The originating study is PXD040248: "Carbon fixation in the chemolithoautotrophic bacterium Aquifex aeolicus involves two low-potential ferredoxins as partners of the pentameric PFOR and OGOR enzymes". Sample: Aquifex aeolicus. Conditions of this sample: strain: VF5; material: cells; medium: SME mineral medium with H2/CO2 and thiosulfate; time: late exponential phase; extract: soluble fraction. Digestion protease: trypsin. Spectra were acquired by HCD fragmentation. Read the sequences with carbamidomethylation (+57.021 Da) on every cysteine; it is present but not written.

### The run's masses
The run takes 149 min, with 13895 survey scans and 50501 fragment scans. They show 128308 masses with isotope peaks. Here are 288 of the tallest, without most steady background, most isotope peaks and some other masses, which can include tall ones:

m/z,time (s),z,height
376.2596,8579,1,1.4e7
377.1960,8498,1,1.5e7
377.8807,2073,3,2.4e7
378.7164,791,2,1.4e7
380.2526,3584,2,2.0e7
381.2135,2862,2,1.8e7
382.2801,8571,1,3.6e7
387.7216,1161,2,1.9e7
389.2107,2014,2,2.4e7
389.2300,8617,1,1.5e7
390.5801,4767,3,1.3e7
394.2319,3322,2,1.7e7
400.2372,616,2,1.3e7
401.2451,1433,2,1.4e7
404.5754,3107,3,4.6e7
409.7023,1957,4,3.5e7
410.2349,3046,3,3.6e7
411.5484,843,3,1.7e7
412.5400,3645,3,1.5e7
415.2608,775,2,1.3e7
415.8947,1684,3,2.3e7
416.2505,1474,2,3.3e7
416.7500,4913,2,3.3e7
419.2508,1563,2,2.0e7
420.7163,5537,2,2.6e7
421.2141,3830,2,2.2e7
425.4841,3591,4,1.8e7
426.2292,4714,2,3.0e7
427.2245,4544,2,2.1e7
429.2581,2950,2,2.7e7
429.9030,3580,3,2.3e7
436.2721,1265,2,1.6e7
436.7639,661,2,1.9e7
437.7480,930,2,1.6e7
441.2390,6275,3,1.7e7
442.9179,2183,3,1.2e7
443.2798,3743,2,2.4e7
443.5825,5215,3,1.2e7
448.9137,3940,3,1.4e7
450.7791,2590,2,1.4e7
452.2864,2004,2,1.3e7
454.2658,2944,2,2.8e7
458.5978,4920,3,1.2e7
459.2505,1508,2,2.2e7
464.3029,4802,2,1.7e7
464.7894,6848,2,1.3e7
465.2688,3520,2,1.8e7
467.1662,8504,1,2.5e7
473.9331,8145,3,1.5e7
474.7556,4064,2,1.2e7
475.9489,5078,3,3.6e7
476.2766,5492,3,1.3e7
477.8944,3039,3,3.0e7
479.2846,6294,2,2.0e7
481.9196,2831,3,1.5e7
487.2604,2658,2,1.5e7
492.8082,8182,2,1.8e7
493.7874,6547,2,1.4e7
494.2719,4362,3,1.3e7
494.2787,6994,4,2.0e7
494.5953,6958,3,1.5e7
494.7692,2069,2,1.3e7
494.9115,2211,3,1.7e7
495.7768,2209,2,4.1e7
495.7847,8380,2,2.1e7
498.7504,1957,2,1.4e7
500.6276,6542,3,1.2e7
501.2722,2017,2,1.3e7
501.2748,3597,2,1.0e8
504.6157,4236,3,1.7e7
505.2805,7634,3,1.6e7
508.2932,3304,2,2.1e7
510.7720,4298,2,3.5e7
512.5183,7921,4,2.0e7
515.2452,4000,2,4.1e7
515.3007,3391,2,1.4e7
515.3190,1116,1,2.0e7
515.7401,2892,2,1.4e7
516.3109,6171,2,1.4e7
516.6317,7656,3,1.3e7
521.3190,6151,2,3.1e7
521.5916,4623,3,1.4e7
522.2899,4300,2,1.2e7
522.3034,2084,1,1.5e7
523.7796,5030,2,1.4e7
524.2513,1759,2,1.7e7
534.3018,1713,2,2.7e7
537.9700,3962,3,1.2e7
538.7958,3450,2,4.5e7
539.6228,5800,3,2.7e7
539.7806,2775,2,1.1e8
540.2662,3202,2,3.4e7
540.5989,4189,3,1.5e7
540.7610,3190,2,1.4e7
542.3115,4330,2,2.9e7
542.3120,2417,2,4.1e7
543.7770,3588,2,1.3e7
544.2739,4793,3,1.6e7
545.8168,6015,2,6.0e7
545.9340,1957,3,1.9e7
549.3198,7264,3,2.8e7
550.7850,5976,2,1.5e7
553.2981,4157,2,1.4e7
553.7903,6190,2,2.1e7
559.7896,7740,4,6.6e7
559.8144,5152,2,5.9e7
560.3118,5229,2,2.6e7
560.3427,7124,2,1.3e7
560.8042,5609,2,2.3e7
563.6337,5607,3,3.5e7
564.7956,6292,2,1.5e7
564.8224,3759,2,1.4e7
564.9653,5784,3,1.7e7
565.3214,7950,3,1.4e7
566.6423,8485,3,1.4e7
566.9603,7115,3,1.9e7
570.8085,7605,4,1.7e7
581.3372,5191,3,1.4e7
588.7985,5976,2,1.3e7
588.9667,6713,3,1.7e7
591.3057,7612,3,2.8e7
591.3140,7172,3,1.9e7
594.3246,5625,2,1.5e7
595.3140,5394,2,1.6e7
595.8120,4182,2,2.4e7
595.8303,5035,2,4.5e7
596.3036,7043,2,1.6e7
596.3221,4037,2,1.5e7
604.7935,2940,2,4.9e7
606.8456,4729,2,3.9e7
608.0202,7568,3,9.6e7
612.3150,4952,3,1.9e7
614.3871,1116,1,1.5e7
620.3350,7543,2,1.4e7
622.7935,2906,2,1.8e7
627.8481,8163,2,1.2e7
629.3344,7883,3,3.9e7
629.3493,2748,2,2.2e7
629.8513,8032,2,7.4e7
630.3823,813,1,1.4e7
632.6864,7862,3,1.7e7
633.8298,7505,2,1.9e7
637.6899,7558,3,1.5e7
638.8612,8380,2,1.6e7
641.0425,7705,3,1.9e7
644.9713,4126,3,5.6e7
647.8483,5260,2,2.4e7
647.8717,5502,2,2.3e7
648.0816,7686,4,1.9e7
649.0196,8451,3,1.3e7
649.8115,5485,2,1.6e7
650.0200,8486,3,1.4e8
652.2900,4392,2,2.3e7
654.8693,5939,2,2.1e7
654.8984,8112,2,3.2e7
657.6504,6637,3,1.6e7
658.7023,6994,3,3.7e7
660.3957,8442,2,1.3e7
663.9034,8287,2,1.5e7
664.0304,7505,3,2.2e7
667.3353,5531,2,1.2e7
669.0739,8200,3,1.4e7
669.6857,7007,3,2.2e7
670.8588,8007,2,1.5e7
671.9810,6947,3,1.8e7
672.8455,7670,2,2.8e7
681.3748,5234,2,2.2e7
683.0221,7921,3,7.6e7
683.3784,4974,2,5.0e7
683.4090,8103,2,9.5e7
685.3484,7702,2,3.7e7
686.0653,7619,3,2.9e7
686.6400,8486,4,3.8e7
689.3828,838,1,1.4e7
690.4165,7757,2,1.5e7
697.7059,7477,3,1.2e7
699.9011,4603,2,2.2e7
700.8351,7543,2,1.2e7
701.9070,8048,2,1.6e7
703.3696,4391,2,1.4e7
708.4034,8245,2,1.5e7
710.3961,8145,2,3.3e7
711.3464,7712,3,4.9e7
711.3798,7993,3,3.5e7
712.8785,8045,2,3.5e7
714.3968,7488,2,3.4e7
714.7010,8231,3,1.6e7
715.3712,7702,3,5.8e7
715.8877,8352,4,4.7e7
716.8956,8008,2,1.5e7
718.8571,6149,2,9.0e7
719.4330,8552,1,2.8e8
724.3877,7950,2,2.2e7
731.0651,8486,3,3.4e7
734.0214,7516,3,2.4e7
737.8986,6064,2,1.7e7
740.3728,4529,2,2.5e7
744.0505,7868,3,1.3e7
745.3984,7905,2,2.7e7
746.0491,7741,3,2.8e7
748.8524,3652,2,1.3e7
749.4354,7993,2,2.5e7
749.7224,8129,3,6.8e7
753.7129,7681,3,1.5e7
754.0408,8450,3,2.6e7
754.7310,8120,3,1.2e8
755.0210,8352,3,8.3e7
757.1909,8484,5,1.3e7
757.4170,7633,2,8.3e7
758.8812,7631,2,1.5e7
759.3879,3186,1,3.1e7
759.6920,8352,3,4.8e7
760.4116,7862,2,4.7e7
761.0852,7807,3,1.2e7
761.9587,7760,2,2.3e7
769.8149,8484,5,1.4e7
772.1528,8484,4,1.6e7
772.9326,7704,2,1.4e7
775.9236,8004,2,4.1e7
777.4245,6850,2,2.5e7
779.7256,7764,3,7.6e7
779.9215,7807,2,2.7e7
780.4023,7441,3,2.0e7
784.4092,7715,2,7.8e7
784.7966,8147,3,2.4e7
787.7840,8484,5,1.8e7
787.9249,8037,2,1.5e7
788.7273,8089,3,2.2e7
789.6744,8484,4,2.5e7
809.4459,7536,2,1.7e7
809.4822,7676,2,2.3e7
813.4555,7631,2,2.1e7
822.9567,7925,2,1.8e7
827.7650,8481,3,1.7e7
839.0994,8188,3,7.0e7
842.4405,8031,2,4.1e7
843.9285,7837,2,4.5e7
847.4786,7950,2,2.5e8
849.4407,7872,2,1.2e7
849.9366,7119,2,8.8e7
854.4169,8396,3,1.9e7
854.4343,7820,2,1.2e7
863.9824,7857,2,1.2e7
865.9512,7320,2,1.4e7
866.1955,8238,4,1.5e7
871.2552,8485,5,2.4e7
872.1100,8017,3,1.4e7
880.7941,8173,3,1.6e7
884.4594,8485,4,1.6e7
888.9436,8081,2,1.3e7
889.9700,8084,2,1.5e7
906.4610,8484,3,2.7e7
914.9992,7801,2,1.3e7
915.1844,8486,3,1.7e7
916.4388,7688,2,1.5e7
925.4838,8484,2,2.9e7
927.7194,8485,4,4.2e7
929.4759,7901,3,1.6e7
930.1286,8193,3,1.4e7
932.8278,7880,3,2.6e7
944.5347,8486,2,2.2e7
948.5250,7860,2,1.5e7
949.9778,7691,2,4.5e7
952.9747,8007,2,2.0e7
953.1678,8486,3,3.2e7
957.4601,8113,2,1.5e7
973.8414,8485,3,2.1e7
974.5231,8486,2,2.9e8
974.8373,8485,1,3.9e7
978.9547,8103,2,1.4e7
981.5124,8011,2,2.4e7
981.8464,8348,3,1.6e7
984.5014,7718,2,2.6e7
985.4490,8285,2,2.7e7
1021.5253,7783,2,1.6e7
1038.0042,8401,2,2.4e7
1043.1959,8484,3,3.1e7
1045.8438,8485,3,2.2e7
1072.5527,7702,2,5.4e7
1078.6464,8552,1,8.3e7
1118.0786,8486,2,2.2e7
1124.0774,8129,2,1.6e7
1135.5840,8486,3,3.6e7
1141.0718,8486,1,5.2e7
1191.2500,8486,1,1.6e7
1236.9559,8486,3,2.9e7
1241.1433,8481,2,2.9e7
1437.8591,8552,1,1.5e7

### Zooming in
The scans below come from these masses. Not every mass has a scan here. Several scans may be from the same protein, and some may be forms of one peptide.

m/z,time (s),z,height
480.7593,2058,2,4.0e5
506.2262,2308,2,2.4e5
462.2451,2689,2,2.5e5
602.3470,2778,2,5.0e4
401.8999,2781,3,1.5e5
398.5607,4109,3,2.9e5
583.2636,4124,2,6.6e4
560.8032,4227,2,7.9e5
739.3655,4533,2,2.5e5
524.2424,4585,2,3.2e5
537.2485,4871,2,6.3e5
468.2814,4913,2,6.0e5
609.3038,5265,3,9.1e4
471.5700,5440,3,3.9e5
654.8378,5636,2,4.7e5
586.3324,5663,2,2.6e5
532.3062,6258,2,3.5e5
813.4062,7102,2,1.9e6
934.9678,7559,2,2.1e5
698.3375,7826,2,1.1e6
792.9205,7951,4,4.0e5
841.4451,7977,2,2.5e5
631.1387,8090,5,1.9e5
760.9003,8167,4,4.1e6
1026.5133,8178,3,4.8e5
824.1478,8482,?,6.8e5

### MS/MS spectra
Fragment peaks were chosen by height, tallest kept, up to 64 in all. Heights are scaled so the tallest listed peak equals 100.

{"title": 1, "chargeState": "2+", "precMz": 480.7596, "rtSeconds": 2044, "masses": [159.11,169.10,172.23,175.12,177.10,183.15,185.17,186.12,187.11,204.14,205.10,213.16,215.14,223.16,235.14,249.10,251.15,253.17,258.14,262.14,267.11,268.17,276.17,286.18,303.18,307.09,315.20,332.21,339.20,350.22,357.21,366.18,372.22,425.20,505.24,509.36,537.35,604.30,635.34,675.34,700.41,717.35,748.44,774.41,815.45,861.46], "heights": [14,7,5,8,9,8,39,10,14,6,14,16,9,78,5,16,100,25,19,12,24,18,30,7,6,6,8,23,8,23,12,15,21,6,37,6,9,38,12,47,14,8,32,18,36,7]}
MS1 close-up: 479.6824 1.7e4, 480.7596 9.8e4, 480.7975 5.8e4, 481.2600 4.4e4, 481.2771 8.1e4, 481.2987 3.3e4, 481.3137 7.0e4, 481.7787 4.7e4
Possible sequences:
* VSVAVGGDTR - 0.99
Source protein: tRNA uridine 5-carboxymethylaminomethyl modification enzyme MnmG (mnmG, O66962)
Fragment assignments:
mz,ion
159.11,a2
169.10,b2-H2O
175.12,y1
187.11,b2
258.14,int SVA
268.17,b3-H2O
276.17,y2
286.18,b3
339.20,b4-H2O
357.21,b4
505.24,y5
604.30,y6
675.34,y7
774.41,y8

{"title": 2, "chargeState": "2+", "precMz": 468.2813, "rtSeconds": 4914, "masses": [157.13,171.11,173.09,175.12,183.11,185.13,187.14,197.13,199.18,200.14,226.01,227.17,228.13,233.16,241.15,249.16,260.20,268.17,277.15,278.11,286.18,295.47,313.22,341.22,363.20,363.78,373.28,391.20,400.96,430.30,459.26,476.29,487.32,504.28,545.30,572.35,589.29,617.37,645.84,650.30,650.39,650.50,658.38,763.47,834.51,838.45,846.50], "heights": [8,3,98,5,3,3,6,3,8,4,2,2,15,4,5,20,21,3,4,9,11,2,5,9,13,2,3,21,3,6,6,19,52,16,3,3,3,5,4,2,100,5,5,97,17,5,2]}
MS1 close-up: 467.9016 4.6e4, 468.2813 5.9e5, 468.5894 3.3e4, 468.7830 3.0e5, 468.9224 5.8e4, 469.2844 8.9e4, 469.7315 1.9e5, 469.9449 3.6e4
Possible sequences:
* TALYGGLIK - 0.99
Source protein: tRNA uridine 5-carboxymethylaminomethyl modification enzyme MnmG (mnmG, O66962)
Fragment assignments:
mz,ion
157.13,int AL-CO
171.11,int GL
173.09,b2
185.13,int AL
199.18,int LI-CO
227.17,int LI
228.13,int GGL
249.16,int LY-CO
260.20,y2
268.17,b3-H2O
277.15,int LY
278.11,int YGG
286.18,b3
341.22,int GGLI
373.28,y3
391.20,int LYGG
430.30,y4
487.32,y5
650.39,y6
763.47,y7
834.51,y8

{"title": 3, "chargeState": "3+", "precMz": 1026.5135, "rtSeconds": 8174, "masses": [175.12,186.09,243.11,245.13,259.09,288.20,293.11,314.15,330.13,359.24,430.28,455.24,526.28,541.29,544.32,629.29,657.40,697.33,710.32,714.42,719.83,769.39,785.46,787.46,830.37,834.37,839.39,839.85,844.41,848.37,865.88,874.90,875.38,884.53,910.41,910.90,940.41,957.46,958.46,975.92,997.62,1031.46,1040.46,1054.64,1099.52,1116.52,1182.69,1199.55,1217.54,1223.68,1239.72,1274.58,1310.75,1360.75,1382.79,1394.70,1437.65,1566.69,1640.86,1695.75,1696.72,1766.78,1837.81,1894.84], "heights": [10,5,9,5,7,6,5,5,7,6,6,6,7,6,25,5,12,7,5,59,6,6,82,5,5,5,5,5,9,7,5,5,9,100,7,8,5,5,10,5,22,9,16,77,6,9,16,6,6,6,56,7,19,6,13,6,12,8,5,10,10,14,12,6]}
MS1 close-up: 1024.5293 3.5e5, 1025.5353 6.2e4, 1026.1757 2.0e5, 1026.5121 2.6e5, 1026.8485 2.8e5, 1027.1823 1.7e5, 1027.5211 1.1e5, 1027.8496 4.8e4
Possible sequences:
* GLFHAGNFNGTTGYEEAAGQGIVAGINAALR at M+1 - 0.99
Source protein: tRNA uridine 5-carboxymethylaminomethyl modification enzyme MnmG (mnmG, O66962)
Fragment assignments:
mz,ion
175.12,y1
186.09,int GQ
243.11,int AGN
259.09,int EE
288.20,y2
293.11,int YE
314.15,int AGQG
330.13,int EEA
359.24,y3
430.28,y4
455.24,b4
526.28,b5
544.32,y5
629.29,b13-NH3^2+
657.40,y6
697.33,b7
710.32,b14-H2O^2+
714.42,y7
785.46,y8
839.85,b16-NH3^2+
844.41,b8
848.37,b16^2+
874.90,b17-H2O^2+
875.38,b17-NH3^2+
884.53,y9
910.41,b18-H2O^2+
910.90,b18-NH3^2+
958.46,b9
997.62,y10
1031.46,b21-H2O^2+
1040.46,b21^2+
1054.64,y11
1116.52,b11
1182.69,y12
1199.55,b12-H2O
1239.72,y13
1274.58,b13
1310.75,y14
1437.65,b14
1566.69,b15
1695.75,b16
1766.78,b17
1837.81,b18
1894.84,b19

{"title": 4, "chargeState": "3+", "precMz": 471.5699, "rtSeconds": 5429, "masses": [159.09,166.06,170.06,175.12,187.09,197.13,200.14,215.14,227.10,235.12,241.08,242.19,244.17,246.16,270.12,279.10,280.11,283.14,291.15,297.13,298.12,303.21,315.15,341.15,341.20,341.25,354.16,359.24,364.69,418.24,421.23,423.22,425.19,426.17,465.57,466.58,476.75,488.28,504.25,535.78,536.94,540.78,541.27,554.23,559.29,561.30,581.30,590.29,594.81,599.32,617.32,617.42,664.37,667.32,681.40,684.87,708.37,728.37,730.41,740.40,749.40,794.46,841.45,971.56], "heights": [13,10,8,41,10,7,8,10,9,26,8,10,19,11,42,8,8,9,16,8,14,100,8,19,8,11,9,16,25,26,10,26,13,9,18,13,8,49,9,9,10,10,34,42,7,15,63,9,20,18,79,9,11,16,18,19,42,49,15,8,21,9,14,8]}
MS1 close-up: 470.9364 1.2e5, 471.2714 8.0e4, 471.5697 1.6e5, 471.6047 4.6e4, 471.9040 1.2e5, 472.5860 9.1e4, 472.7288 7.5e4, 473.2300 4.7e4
Possible sequences:
* QWQELFYDKR - 0.99
Source protein: Acetolactate synthase (ilvB, O66759)
Fragment assignments:
mz,ion
159.09,imm W
175.12,y1
279.10,int YD
291.15,y4^2+
297.13,b2-H2O
298.12,b2-NH3
303.21,y2
315.15,b2
364.69,y5^2+
418.24,y3
421.23,y6^2+
425.19,b3-H2O
426.17,b3-NH3
465.57,precursor-H2O^3+
476.75,y7-H2O^2+
540.78,y8-H2O^2+
541.27,y8-NH3^2+
554.23,b4-H2O
581.30,y4
667.32,b5-H2O
728.37,y5
841.45,y6
Likely interfering peptide: IKVPENIEEIAR, 3+, precursor 470.94. Ions: b2 242.19, y2 246.16, b3 341.25, y3 359.24, y4 488.28, y5 617.32, b6 681.40, y6 730.41

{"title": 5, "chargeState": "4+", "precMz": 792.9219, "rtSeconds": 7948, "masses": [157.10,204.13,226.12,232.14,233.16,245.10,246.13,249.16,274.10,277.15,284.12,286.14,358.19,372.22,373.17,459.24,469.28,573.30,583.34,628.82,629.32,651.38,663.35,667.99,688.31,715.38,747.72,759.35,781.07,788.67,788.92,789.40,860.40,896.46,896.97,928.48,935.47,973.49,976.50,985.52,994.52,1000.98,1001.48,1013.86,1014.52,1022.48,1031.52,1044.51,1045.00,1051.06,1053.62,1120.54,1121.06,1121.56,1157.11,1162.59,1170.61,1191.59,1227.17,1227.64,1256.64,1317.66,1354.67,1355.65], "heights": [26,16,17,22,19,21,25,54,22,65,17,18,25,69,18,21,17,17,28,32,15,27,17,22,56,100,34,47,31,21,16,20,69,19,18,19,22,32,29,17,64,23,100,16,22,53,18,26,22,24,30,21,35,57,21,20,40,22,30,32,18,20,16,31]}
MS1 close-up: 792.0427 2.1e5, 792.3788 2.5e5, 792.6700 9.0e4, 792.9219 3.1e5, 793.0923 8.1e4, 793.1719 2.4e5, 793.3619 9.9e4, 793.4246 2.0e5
Possible sequences:
* KIDDRPVIIDFWVDREENVLPM(ox)VPAGK at M+1 - 0.85
* something unlisted - 0.15
Source protein: Acetolactate synthase (ilvB, O66759)
Fragment assignments:
mz,ion
204.13,y2
226.12,int PAG
358.19,y7^2+
372.22,y4
469.28,b8^2+
583.34,b10^2+
651.38,y7-CH4SO
715.38,y7
747.72,b18^3+
928.48,y16^2+
1013.86,y26^3+
1121.06,b18^2+
1121.56,b18^2+ 13C
1170.61,y11

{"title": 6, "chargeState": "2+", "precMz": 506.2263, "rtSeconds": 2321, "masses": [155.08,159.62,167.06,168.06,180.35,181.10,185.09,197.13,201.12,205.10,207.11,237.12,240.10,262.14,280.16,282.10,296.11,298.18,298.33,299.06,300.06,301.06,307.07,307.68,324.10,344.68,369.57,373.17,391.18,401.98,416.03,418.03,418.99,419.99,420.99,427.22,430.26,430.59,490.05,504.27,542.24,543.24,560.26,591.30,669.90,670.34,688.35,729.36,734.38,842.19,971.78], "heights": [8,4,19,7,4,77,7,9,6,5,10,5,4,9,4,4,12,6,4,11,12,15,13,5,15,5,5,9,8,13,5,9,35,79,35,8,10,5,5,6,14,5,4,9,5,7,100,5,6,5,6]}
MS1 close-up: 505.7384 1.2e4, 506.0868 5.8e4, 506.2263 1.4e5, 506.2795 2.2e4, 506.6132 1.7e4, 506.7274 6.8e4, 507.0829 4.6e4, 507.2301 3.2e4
Possible sequences:
* YCPSIEDK - 0.99
Source protein: tRNA uridine 5-carboxymethylaminomethyl modification enzyme MnmG (mnmG, O66962)
Fragment assignments:
mz,ion
262.14,y2
280.16,int PSI-H2O
296.11,a2
298.18,int PSI
324.10,b2
344.68,y6^2+
373.17,y3-H2O
391.18,y3
427.22,int PSIE
504.27,y4
542.24,int PSIED
591.30,y5
670.34,y6-H2O
688.35,y6

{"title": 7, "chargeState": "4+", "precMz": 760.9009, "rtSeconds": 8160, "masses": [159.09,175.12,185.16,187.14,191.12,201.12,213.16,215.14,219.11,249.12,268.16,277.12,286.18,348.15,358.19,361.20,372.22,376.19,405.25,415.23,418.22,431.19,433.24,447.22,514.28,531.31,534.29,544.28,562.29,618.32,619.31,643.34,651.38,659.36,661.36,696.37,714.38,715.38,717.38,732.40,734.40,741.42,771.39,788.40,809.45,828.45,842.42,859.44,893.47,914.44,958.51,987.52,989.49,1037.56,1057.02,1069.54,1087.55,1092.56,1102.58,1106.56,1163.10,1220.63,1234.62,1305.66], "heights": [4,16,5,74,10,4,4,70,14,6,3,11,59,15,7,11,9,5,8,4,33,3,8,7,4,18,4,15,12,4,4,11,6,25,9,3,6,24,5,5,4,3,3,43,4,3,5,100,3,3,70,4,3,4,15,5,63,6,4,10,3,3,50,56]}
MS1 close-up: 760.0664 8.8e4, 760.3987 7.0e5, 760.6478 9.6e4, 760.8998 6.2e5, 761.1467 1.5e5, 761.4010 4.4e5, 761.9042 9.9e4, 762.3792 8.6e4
Possible sequences:
* IDDRPVIIDFWVDREENVLPM(ox)VPAGK at M+1 - 0.75
* something unlisted - 0.25
Source protein: Acetolactate synthase (ilvB, O66759), if the peptide is right
Fragment assignments:
mz,ion
159.09,imm W
201.12,a2
358.19,y7^2+
372.22,y4
618.32,y6
619.31,y16^3+
651.38,y7-CH4SO
696.37,b6
715.38,y7
809.45,b7
1037.56,b9
1057.02,b17^2+
1106.56,b18^2+
1163.10,b19^2+

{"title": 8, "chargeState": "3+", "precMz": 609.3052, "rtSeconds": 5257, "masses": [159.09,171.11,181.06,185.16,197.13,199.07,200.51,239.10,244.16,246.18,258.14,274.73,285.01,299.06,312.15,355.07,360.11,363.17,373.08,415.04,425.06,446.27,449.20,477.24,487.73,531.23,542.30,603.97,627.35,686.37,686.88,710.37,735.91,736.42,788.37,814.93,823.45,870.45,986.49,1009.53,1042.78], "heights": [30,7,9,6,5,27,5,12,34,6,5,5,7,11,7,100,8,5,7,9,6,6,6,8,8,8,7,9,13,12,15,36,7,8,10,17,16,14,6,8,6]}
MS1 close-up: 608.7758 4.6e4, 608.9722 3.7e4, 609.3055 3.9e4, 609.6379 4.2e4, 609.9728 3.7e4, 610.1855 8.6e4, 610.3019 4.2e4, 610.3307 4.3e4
Possible sequences:
* GKEQVNCWITYTTPK at M+1 - 0.90
Source protein: tRNA uridine 5-carboxymethylaminomethyl modification enzyme MnmG (mnmG, O66962)
Fragment assignments:
mz,ion
159.09,imm W
244.16,y2
446.27,y4
542.30,b5
710.37,y6
823.45,y7
1009.53,y8

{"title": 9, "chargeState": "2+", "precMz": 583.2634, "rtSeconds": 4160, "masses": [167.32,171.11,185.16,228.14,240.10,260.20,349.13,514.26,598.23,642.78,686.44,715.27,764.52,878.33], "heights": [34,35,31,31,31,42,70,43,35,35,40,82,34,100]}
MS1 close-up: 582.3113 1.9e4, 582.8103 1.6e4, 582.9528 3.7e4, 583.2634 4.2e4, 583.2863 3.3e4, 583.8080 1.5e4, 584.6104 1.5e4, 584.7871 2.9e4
Possible sequences:
* HEAETM(ox)YLVG - 0.60
* something unlisted - 0.40
Source protein: Acetolactate synthase (ilvB, O66759), if the peptide is right
Fragment assignments:
mz,ion
349.13,b6-H2O^2+
715.27,b6
878.33,b7

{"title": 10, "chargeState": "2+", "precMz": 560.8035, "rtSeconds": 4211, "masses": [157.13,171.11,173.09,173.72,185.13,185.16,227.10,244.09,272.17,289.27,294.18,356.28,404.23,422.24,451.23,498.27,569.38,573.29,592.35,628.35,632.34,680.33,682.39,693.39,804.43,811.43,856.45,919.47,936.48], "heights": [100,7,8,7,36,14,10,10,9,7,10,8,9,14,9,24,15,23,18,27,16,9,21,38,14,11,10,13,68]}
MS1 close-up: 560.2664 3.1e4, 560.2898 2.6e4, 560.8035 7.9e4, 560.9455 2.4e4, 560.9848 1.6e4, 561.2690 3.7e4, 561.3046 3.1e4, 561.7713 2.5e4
Possible sequences:
* AIDQTGIQFK - 0.99
Source protein: tRNA uridine 5-carboxymethylaminomethyl modification enzyme MnmG (mnmG, O66962)
Fragment assignments:
mz,ion
157.13,a2
171.11,int GI
185.13,b2
244.09,int DQ
294.18,y2
404.23,y3-H2O
422.24,y3
592.35,y5
693.39,y6
804.43,y7-NH3
936.48,y8

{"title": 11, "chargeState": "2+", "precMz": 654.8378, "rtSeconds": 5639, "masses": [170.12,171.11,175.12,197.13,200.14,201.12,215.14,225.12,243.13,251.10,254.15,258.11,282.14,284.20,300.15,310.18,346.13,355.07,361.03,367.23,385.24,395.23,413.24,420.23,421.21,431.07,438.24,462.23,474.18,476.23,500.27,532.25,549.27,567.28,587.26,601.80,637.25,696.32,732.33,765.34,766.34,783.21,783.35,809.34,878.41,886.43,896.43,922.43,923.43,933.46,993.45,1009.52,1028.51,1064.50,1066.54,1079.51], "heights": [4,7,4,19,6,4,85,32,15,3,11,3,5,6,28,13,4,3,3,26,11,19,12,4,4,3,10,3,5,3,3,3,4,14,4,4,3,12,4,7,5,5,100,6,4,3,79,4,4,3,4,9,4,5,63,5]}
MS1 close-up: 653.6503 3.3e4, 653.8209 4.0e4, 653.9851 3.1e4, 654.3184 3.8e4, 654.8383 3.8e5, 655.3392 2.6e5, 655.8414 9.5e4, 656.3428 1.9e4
Possible sequences:
* ELGLLSEEQYK - 0.99
Source protein: tRNA uridine 5-carboxymethylaminomethyl modification enzyme MnmG (mnmG, O66962)
Fragment assignments:
mz,ion
171.11,int LG
201.12,int LS
215.14,a2
225.12,b2-H2O
243.13,b2
258.11,int EQ
282.14,b3-H2O
284.20,int LGL
300.15,b3
310.18,y2
385.24,a4
395.23,b4-H2O
413.24,b4
421.21,y3-NH3
438.24,y3
474.18,int SEEQ
549.27,y4-H2O
567.28,y4
696.32,y5
765.34,y6-H2O
783.35,y6
896.43,y7
1009.52,y8
1066.54,y9

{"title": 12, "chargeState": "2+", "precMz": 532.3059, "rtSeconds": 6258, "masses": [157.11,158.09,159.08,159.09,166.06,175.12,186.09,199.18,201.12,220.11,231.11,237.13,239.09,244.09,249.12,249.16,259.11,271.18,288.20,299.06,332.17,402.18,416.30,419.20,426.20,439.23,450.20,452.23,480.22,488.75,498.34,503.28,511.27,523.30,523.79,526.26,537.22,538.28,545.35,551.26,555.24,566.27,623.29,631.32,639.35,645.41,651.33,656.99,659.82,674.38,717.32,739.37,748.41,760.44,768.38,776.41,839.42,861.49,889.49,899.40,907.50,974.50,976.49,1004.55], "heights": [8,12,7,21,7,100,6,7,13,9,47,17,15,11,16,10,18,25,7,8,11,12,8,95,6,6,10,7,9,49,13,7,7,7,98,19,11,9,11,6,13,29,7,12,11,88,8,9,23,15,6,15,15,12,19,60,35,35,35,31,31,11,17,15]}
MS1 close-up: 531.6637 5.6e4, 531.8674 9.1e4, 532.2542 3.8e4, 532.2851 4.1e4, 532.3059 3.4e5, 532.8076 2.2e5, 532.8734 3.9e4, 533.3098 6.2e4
Possible sequences:
* RFDFPLIR - 0.99
Source protein: tRNA uridine 5-carboxymethylaminomethyl modification enzyme MnmG (mnmG, O66962)
Fragment assignments:
mz,ion
157.11,y1-H2O
158.09,y1-NH3
175.12,y1
271.18,y2-NH3
288.20,y2
332.17,b5^2+
402.18,b3-NH3
419.20,b3
498.34,y4
523.30,precursor-H2O^2+
523.79,precursor-NH3^2+
566.27,b4
645.41,y5
748.41,a6
760.44,y6
776.41,b6
861.49,a7
889.49,b7
907.50,y7
Likely interfering peptide: VHGCTLCGERPALDLNWEELRK, 5+, precursor 531.47. Ions: b2 237.13, y3 416.30, b5 555.24, y5 674.38, y7 974.50

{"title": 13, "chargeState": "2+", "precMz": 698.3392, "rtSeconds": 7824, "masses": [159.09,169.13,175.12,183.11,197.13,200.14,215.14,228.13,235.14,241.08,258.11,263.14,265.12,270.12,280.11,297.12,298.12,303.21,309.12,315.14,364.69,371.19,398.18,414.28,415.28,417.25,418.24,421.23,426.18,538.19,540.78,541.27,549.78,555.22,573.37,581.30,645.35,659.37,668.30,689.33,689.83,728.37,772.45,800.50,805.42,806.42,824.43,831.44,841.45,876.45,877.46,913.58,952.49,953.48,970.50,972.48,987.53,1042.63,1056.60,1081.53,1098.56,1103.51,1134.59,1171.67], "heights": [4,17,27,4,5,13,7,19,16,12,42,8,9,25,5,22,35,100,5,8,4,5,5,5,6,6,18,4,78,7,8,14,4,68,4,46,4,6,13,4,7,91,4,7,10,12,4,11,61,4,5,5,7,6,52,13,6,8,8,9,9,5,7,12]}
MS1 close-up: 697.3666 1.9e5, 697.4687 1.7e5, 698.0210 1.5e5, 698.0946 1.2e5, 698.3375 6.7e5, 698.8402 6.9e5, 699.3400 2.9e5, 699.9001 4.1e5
Against scan 4, the neutral mass is about 17.02 Da lighter. Shared peaks include that scan's y1, y2, y3, y4, y5, y5^2+, y6 and y6^2+. Shifted by that mass: that scan's b2 to 298.12.
Possible sequences:
* (pyro)-QWQELFYDKR - 0.99
Source protein: Acetolactate synthase (ilvB, O66759)
Fragment assignments:
mz,ion
159.09,imm W
175.12,y1
258.11,int QE
270.12,a2
280.11,b2-H2O
298.12,b2
303.21,y2
315.14,int WQ
364.69,y5^2+
371.19,int QEL
398.18,a3
418.24,y3
421.23,y6^2+
426.18,b3
538.19,b4-NH3
540.78,y8-H2O^2+
541.27,y8-NH3^2+
549.78,y8^2+
555.22,b4
581.30,y4
668.30,b5
689.33,precursor-H2O^2+
689.83,precursor-NH3^2+
728.37,y5
824.43,y6-NH3
841.45,y6
952.49,y7-H2O
970.50,y7
1081.53,y8-NH3
1098.56,y8
Likely interfering peptide: VYFGVWEVNVGK, 2+, precursor 698.87. Ions: b2 263.14, y4 417.25, y7 831.44, y9 987.53, y10 1134.59

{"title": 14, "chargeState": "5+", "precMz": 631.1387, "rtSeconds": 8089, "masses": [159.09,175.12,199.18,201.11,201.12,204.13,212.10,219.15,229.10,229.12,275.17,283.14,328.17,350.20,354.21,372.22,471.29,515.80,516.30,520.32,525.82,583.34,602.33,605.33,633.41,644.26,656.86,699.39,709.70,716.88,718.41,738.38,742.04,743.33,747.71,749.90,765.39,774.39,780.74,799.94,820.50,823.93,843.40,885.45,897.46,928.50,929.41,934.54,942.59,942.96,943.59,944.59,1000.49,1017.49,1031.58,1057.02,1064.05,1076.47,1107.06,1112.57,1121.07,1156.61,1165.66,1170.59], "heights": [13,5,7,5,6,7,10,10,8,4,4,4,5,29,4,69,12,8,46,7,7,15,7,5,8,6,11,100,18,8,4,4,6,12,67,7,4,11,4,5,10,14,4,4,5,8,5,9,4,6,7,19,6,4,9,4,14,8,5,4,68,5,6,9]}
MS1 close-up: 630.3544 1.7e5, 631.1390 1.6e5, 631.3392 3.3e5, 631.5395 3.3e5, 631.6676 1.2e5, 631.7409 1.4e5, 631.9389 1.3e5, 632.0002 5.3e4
Possible sequences:
* KIDDRPVIIDFWVDREENVLPMVPAGK - 0.99
Source protein: Acetolactate synthase (ilvB, O66759)
Fragment assignments:
mz,ion
159.09,imm W
201.11,int PM-CO
201.12,int ID-CO
204.13,y2
229.10,int PM
229.12,int ID
275.17,y3
328.17,int PMV
350.20,y7^2+
354.21,y4-H2O
372.22,y4
471.29,y5
525.82,b9^2+
583.34,b10^2+
602.33,y6
656.86,b11^2+
699.39,y7
709.70,b17^3+
747.71,b18^3+
749.90,b12^2+
780.74,b19^3+
1064.05,b17^2+
1121.07,b18^2+
1165.66,b10
1170.59,b19^2+

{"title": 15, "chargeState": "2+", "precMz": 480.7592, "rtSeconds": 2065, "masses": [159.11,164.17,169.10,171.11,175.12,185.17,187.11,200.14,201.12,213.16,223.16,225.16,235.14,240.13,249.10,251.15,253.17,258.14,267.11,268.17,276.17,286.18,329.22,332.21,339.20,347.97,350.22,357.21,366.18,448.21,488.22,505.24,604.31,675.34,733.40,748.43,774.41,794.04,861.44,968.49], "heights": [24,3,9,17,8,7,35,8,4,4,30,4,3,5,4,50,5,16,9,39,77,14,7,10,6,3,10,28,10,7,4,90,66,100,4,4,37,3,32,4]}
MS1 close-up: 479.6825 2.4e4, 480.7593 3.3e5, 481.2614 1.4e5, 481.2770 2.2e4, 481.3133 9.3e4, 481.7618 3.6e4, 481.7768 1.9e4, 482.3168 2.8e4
The same precursor as scan 1 and at about the same time. Shared peaks include scan 1's b3, b4, y1, y2, y5, y6, y7 and y8.
Possible sequences:
* VSVAVGGDTR - 0.99
Source protein: tRNA uridine 5-carboxymethylaminomethyl modification enzyme MnmG (mnmG, O66962)
Fragment assignments:
mz,ion
159.11,a2
169.10,b2-H2O
171.11,int VA
175.12,y1
187.11,b2
240.13,int SVA-H2O
258.14,int SVA
268.17,b3-H2O
276.17,y2
286.18,b3
329.22,a4
339.20,b4-H2O
357.21,b4
448.21,y4
505.24,y5
604.31,y6
675.34,y7
774.41,y8
861.44,y9

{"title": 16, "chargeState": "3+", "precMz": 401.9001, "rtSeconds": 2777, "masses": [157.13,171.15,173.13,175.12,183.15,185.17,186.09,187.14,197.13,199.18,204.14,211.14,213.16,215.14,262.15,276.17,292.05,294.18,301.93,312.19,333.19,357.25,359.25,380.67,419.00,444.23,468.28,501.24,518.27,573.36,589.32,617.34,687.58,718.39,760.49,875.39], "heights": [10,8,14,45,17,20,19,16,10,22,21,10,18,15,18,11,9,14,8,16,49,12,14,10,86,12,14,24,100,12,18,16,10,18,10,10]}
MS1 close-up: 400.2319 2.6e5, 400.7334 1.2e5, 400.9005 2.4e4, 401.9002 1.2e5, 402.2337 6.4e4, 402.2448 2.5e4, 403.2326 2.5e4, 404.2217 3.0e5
Possible sequences:
* FKPITVGQASR - 0.99
Source protein: tRNA uridine 5-carboxymethylaminomethyl modification enzyme MnmG (mnmG, O66962)
Fragment assignments:
mz,ion
175.12,y1
183.15,int PI-CO
186.09,int GQ
187.14,int IT-CO
197.13,int IT-H2O
211.14,int PI
215.14,int IT
262.15,y2
276.17,b2
294.18,b5^2+
312.19,int PIT
333.19,y3
444.23,y4-NH3
468.28,int PITVG
501.24,y5-NH3
518.27,y5
617.34,y6
718.39,y7

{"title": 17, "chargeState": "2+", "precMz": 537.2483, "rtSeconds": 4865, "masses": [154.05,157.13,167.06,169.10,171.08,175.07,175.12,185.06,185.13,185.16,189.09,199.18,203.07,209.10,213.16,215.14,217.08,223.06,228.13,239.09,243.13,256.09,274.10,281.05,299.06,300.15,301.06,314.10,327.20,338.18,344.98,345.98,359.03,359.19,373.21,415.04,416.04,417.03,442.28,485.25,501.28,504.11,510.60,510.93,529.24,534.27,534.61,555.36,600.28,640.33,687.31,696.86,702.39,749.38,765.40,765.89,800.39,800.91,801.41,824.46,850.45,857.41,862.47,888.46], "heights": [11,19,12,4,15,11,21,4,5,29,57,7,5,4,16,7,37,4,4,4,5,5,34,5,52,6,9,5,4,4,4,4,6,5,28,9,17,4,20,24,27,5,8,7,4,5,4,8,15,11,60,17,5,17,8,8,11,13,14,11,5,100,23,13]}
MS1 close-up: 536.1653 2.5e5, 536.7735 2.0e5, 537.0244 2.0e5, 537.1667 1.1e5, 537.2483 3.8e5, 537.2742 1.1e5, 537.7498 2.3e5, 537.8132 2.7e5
Possible sequences:
* SEGLSDFYR - 0.99
Source protein: tRNA uridine 5-carboxymethylaminomethyl modification enzyme MnmG (mnmG, O66962)
Fragment assignments:
mz,ion
175.12,y1
189.09,a2
217.08,b2
256.09,b3-H2O
274.10,b3
300.15,int EGL
338.18,y2
485.25,y3
600.28,y4
687.31,y5
800.39,y6
857.41,y7

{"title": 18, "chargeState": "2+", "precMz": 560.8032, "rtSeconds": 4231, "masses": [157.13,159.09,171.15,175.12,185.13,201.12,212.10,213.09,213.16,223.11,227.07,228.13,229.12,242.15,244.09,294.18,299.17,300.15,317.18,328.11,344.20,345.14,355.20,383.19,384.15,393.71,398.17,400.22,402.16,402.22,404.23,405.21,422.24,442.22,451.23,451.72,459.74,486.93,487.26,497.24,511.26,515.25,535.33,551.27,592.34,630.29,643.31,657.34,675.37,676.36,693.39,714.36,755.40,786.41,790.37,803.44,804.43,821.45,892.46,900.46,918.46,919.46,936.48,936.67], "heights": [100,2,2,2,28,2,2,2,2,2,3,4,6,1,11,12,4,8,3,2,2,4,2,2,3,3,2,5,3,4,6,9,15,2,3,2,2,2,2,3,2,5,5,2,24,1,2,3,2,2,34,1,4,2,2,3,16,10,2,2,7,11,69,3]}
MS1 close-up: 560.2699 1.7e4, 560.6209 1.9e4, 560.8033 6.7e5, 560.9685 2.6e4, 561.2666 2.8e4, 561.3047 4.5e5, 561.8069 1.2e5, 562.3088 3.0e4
The same precursor as scan 10 and at about the same time. Shared peaks include that scan's b2, y2, y3, y5, y6 and y8.
Possible sequences:
* AIDQTGIQFK - 0.99
Source protein: tRNA uridine 5-carboxymethylaminomethyl modification enzyme MnmG (mnmG, O66962)
Fragment assignments:
mz,ion
157.13,a2
185.13,b2
201.12,int ID-CO
229.12,int ID
242.15,int IQ
244.09,int DQ
294.18,y2
299.17,int GIQ
300.15,b3
345.14,int DQT
400.22,int QTGI
402.16,int DQTG
402.22,y7-H2O^2+
404.23,y3-H2O
405.21,y3-NH3
422.24,y3
459.74,y8-H2O^2+
511.26,b5-H2O
535.33,y4
592.34,y5
676.36,y6-NH3
693.39,y6
803.44,y7-H2O
804.43,y7-NH3
821.45,y7
918.46,y8-H2O
919.46,y8-NH3
936.48,y8

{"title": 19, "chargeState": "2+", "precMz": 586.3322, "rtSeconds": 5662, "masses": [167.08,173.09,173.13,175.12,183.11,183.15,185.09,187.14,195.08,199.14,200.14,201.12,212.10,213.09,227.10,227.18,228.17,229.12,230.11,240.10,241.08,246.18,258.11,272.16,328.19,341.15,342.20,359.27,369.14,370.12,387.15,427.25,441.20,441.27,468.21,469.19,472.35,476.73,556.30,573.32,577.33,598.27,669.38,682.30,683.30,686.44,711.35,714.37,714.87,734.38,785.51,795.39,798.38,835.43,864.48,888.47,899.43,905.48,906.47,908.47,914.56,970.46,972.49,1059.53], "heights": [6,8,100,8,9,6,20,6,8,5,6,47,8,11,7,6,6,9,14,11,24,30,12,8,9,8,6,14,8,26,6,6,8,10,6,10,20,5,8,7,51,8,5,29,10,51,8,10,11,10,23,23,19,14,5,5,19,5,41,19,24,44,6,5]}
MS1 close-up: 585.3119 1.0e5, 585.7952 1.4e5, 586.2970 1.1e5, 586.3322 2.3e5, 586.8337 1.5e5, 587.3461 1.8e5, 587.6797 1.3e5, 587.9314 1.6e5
Possible sequences:
* QEEVVDIIVK - 0.99
Source protein: tRNA uridine 5-carboxymethylaminomethyl modification enzyme MnmG (mnmG, O66962)
Fragment assignments:
mz,ion
199.14,int VV
227.18,int II
228.17,y2-H2O
229.12,int EV
230.11,a2
240.10,b2-H2O
241.08,b2-NH3
246.18,y2
258.11,b2
328.19,int EVV
342.20,int DII
359.27,y3
369.14,b3-H2O
370.12,b3-NH3
387.15,b3
427.25,int VVDI
441.27,int VDII
468.21,b4-H2O
469.19,b4-NH3
472.35,y4
577.33,precursor-H2O^2+
682.30,b6-H2O
686.44,y6
785.51,y7
795.39,b7-H2O
908.47,b8-H2O
914.56,y8
Likely interfering peptide: TVATSIEM(ox)FR, 2+, precursor 585.80. Ions: y1 175.12, b2 201.12, b3 272.16, b6 573.32, y4 598.27, y5 711.35, y6 798.38, y7 899.43, y8 970.46

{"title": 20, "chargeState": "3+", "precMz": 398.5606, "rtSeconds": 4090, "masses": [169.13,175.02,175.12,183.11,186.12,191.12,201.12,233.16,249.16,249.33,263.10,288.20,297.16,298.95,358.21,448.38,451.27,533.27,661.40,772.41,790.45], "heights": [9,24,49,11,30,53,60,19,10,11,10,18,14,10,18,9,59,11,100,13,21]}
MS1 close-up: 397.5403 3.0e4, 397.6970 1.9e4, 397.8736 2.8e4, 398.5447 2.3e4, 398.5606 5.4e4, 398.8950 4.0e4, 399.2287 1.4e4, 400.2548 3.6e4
Possible sequences:
* AFGKEPIYLR - 0.99
Source protein: tRNA uridine 5-carboxymethylaminomethyl modification enzyme MnmG (mnmG, O66962)
Fragment assignments:
mz,ion
175.12,y1
186.12,int GK
191.12,a2
288.20,y2
451.27,y3
533.27,b5
661.40,y5
790.45,y6

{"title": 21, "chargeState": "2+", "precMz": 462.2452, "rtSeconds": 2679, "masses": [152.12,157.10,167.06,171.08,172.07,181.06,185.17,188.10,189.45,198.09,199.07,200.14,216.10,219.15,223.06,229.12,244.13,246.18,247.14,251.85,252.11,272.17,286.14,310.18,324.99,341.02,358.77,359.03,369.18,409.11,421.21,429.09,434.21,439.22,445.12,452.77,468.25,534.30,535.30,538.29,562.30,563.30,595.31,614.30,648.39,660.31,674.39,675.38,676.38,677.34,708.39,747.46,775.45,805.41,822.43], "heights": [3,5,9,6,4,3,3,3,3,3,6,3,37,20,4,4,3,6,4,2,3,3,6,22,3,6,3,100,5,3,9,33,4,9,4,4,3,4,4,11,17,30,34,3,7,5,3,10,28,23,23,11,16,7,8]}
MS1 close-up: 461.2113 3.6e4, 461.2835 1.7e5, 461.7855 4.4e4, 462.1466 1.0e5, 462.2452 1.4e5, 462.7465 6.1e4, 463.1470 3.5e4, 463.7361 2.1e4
Possible sequences:
* TNLGVEYK - 0.99
Source protein: tRNA uridine 5-carboxymethylaminomethyl modification enzyme MnmG (mnmG, O66962)
Fragment assignments:
mz,ion
188.10,a2
198.09,b2-H2O
199.07,b2-NH3
216.10,b2
286.14,int GVE
310.18,y2
369.18,b4-NH3
421.21,y3-H2O
439.22,y3
468.25,b5-NH3
538.29,y4
595.31,y5
708.39,y6
805.41,y7-NH3
822.43,y7

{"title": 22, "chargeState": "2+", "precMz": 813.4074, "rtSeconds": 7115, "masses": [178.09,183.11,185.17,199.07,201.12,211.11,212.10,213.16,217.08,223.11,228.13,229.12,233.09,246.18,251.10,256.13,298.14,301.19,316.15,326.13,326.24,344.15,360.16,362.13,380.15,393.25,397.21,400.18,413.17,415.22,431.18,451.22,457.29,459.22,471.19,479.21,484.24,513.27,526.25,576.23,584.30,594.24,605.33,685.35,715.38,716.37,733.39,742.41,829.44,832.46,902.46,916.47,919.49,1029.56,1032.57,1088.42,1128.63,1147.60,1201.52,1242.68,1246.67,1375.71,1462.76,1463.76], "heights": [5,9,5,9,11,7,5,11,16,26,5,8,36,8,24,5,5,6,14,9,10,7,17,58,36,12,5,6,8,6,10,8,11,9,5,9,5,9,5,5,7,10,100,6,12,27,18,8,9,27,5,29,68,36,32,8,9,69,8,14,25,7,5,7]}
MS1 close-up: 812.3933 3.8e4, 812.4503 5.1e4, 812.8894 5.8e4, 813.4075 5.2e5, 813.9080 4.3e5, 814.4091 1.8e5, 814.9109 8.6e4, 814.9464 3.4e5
Possible sequences:
* YSEVDLSVQPDFVK - 0.99
Source protein: Acetolactate synthase (ilvB, O66759)
Fragment assignments:
mz,ion
183.11,int LS-H2O
199.07,int SE-H2O
201.12,int LS
211.11,int EV-H2O
217.08,int SE
223.11,a2
228.13,int VQ
229.12,int EV
233.09,b2-H2O
246.18,y2
251.10,b2
298.14,int SEV-H2O
316.15,int SEV
326.13,int EVD-H2O
344.15,int EVD
360.16,int PDF
362.13,b3-H2O
380.15,b3
393.25,y3
415.22,int VDLS
431.18,int SEVD
451.22,a4
459.22,int PDFV
479.21,b4
576.23,b5-H2O
594.24,b5
605.33,y5
715.38,y6-H2O
716.37,y6-NH3
733.39,y6
832.46,y7
902.46,y8-NH3
919.49,y8
1032.57,y9
1147.60,y10
1246.67,y11
1375.71,y12
1462.76,y13
1463.76,y13 13C

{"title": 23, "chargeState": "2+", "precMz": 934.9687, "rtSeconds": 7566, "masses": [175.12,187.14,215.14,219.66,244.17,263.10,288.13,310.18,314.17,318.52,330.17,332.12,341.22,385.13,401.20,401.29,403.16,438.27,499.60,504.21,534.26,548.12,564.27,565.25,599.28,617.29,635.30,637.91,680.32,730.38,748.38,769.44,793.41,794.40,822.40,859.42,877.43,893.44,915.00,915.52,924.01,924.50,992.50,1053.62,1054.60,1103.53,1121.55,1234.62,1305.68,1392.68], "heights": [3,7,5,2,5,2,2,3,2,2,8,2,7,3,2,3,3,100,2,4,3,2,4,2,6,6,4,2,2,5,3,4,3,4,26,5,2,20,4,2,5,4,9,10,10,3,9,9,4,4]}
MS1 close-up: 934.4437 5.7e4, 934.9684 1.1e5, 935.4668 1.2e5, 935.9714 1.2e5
Possible sequences:
* TIDFSALEVAPGDDPPPK - 0.99
Source protein: tRNA uridine 5-carboxymethylaminomethyl modification enzyme MnmG (mnmG, O66962)
Fragment assignments:
mz,ion
187.14,a2
215.14,b2
244.17,y2
263.10,int DF
330.17,b3
341.22,y3
401.20,int SALE
438.27,y4
564.27,b5
617.29,b6-H2O
635.30,b6
730.38,b7-H2O
748.38,b7
822.40,y8
859.42,b8-H2O
877.43,b8
893.44,y9
992.50,y10
1103.53,y11-H2O
1121.55,y11
1234.62,y12
1305.68,y13
1392.68,y14

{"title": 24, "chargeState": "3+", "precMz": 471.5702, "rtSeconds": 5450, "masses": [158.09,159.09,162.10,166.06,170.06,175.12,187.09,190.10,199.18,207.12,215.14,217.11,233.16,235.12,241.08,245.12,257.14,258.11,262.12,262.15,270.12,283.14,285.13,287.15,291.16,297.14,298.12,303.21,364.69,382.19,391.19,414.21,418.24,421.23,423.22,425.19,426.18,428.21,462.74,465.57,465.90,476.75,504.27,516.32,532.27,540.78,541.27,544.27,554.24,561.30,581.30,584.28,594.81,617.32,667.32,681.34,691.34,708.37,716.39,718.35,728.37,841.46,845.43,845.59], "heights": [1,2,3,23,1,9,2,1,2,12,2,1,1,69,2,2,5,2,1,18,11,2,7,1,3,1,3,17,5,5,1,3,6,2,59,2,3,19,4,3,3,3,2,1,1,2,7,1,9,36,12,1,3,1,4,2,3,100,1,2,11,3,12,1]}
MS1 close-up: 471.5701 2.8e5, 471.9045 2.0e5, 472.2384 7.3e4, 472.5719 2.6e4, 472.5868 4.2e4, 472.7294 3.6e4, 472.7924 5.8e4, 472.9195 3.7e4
The same precursor as scan 4 and at about the same time. Recurring here: scan 4's y2, y3, y4, y4^2+, y5, y5^2+, y6 and y6^2+.
Possible sequences:
* QWQELFYDKR - 0.99
Source protein: Acetolactate synthase (ilvB, O66759)
Fragment assignments:
mz,ion
158.09,y1-NH3
159.09,imm W
175.12,y1
287.15,a2
291.16,y4^2+
297.14,b2-H2O
298.12,b2-NH3
303.21,y2
364.69,y5^2+
418.24,y3
421.23,y6^2+
425.19,b3-H2O
426.18,b3-NH3
465.57,precursor-H2O^3+
465.90,precursor-H2O^3+ 13C
476.75,y7-H2O^2+
540.78,y8-H2O^2+
541.27,y8-NH3^2+
554.24,b4-H2O
581.30,y4
667.32,b5-H2O
728.37,y5
841.46,y6

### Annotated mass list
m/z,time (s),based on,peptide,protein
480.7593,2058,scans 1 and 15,VSVAVGGDTR,mnmG
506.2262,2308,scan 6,YCPSIEDK,mnmG
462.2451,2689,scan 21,TNLGVEYK,mnmG
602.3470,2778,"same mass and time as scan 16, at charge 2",FKPITVGQASR,mnmG
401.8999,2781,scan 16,FKPITVGQASR,mnmG
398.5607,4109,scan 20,AFGKEPIYLR,mnmG
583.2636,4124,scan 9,HEAETM(ox)YLVG (uncertain),"ilvB, if the peptide is right"
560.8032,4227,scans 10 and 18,AIDQTGIQFK,mnmG
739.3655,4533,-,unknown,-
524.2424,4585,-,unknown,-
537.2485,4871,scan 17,SEGLSDFYR,mnmG
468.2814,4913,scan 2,TALYGGLIK,mnmG
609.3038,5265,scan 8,GKEQVNCWITYTTPK at M+1,mnmG
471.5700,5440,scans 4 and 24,QWQELFYDKR,ilvB
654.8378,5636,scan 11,ELGLLSEEQYK,mnmG
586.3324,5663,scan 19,QEEVVDIIVK,mnmG
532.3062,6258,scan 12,RFDFPLIR,mnmG
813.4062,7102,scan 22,YSEVDLSVQPDFVK,ilvB
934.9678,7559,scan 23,TIDFSALEVAPGDDPPPK,mnmG
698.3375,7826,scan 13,(pyro)-QWQELFYDKR,ilvB
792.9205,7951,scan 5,KIDDRPVIIDFWVDREENVLPM(ox)VPAGK at M+1,ilvB
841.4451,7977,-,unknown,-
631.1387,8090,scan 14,KIDDRPVIIDFWVDREENVLPMVPAGK,ilvB
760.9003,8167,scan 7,IDDRPVIIDFWVDREENVLPM(ox)VPAGK at M+1 (uncertain),"ilvB, if the peptide is right"
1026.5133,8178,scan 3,GLFHAGNFNGTTGYEEAAGQGIVAGINAALR at M+1,mnmG
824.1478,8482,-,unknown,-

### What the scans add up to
- Scans 1, 2, 3, 6, 8, 10, 11, 12, 15, 16, 17, 18, 19, 20, 21 and 23: 14 peptides of tRNA uridine 5-carboxymethylaminomethyl modification enzyme MnmG (mnmG, O66962). These scans cover residues 74-83, 123-132, 141-148, 181-197, 210-227, 243-257, 269-277, 283-290, 371-411, 461-471, 492-501 and 587-597 of its 617 residues.
- Scans 4, 5, 13, 14, 22 and 24: 3 peptides of Acetolactate synthase (ilvB, O66759). These scans cover residues 486-509 and 536-562 of its 585 residues. Scans 7 and 9 may belong here too.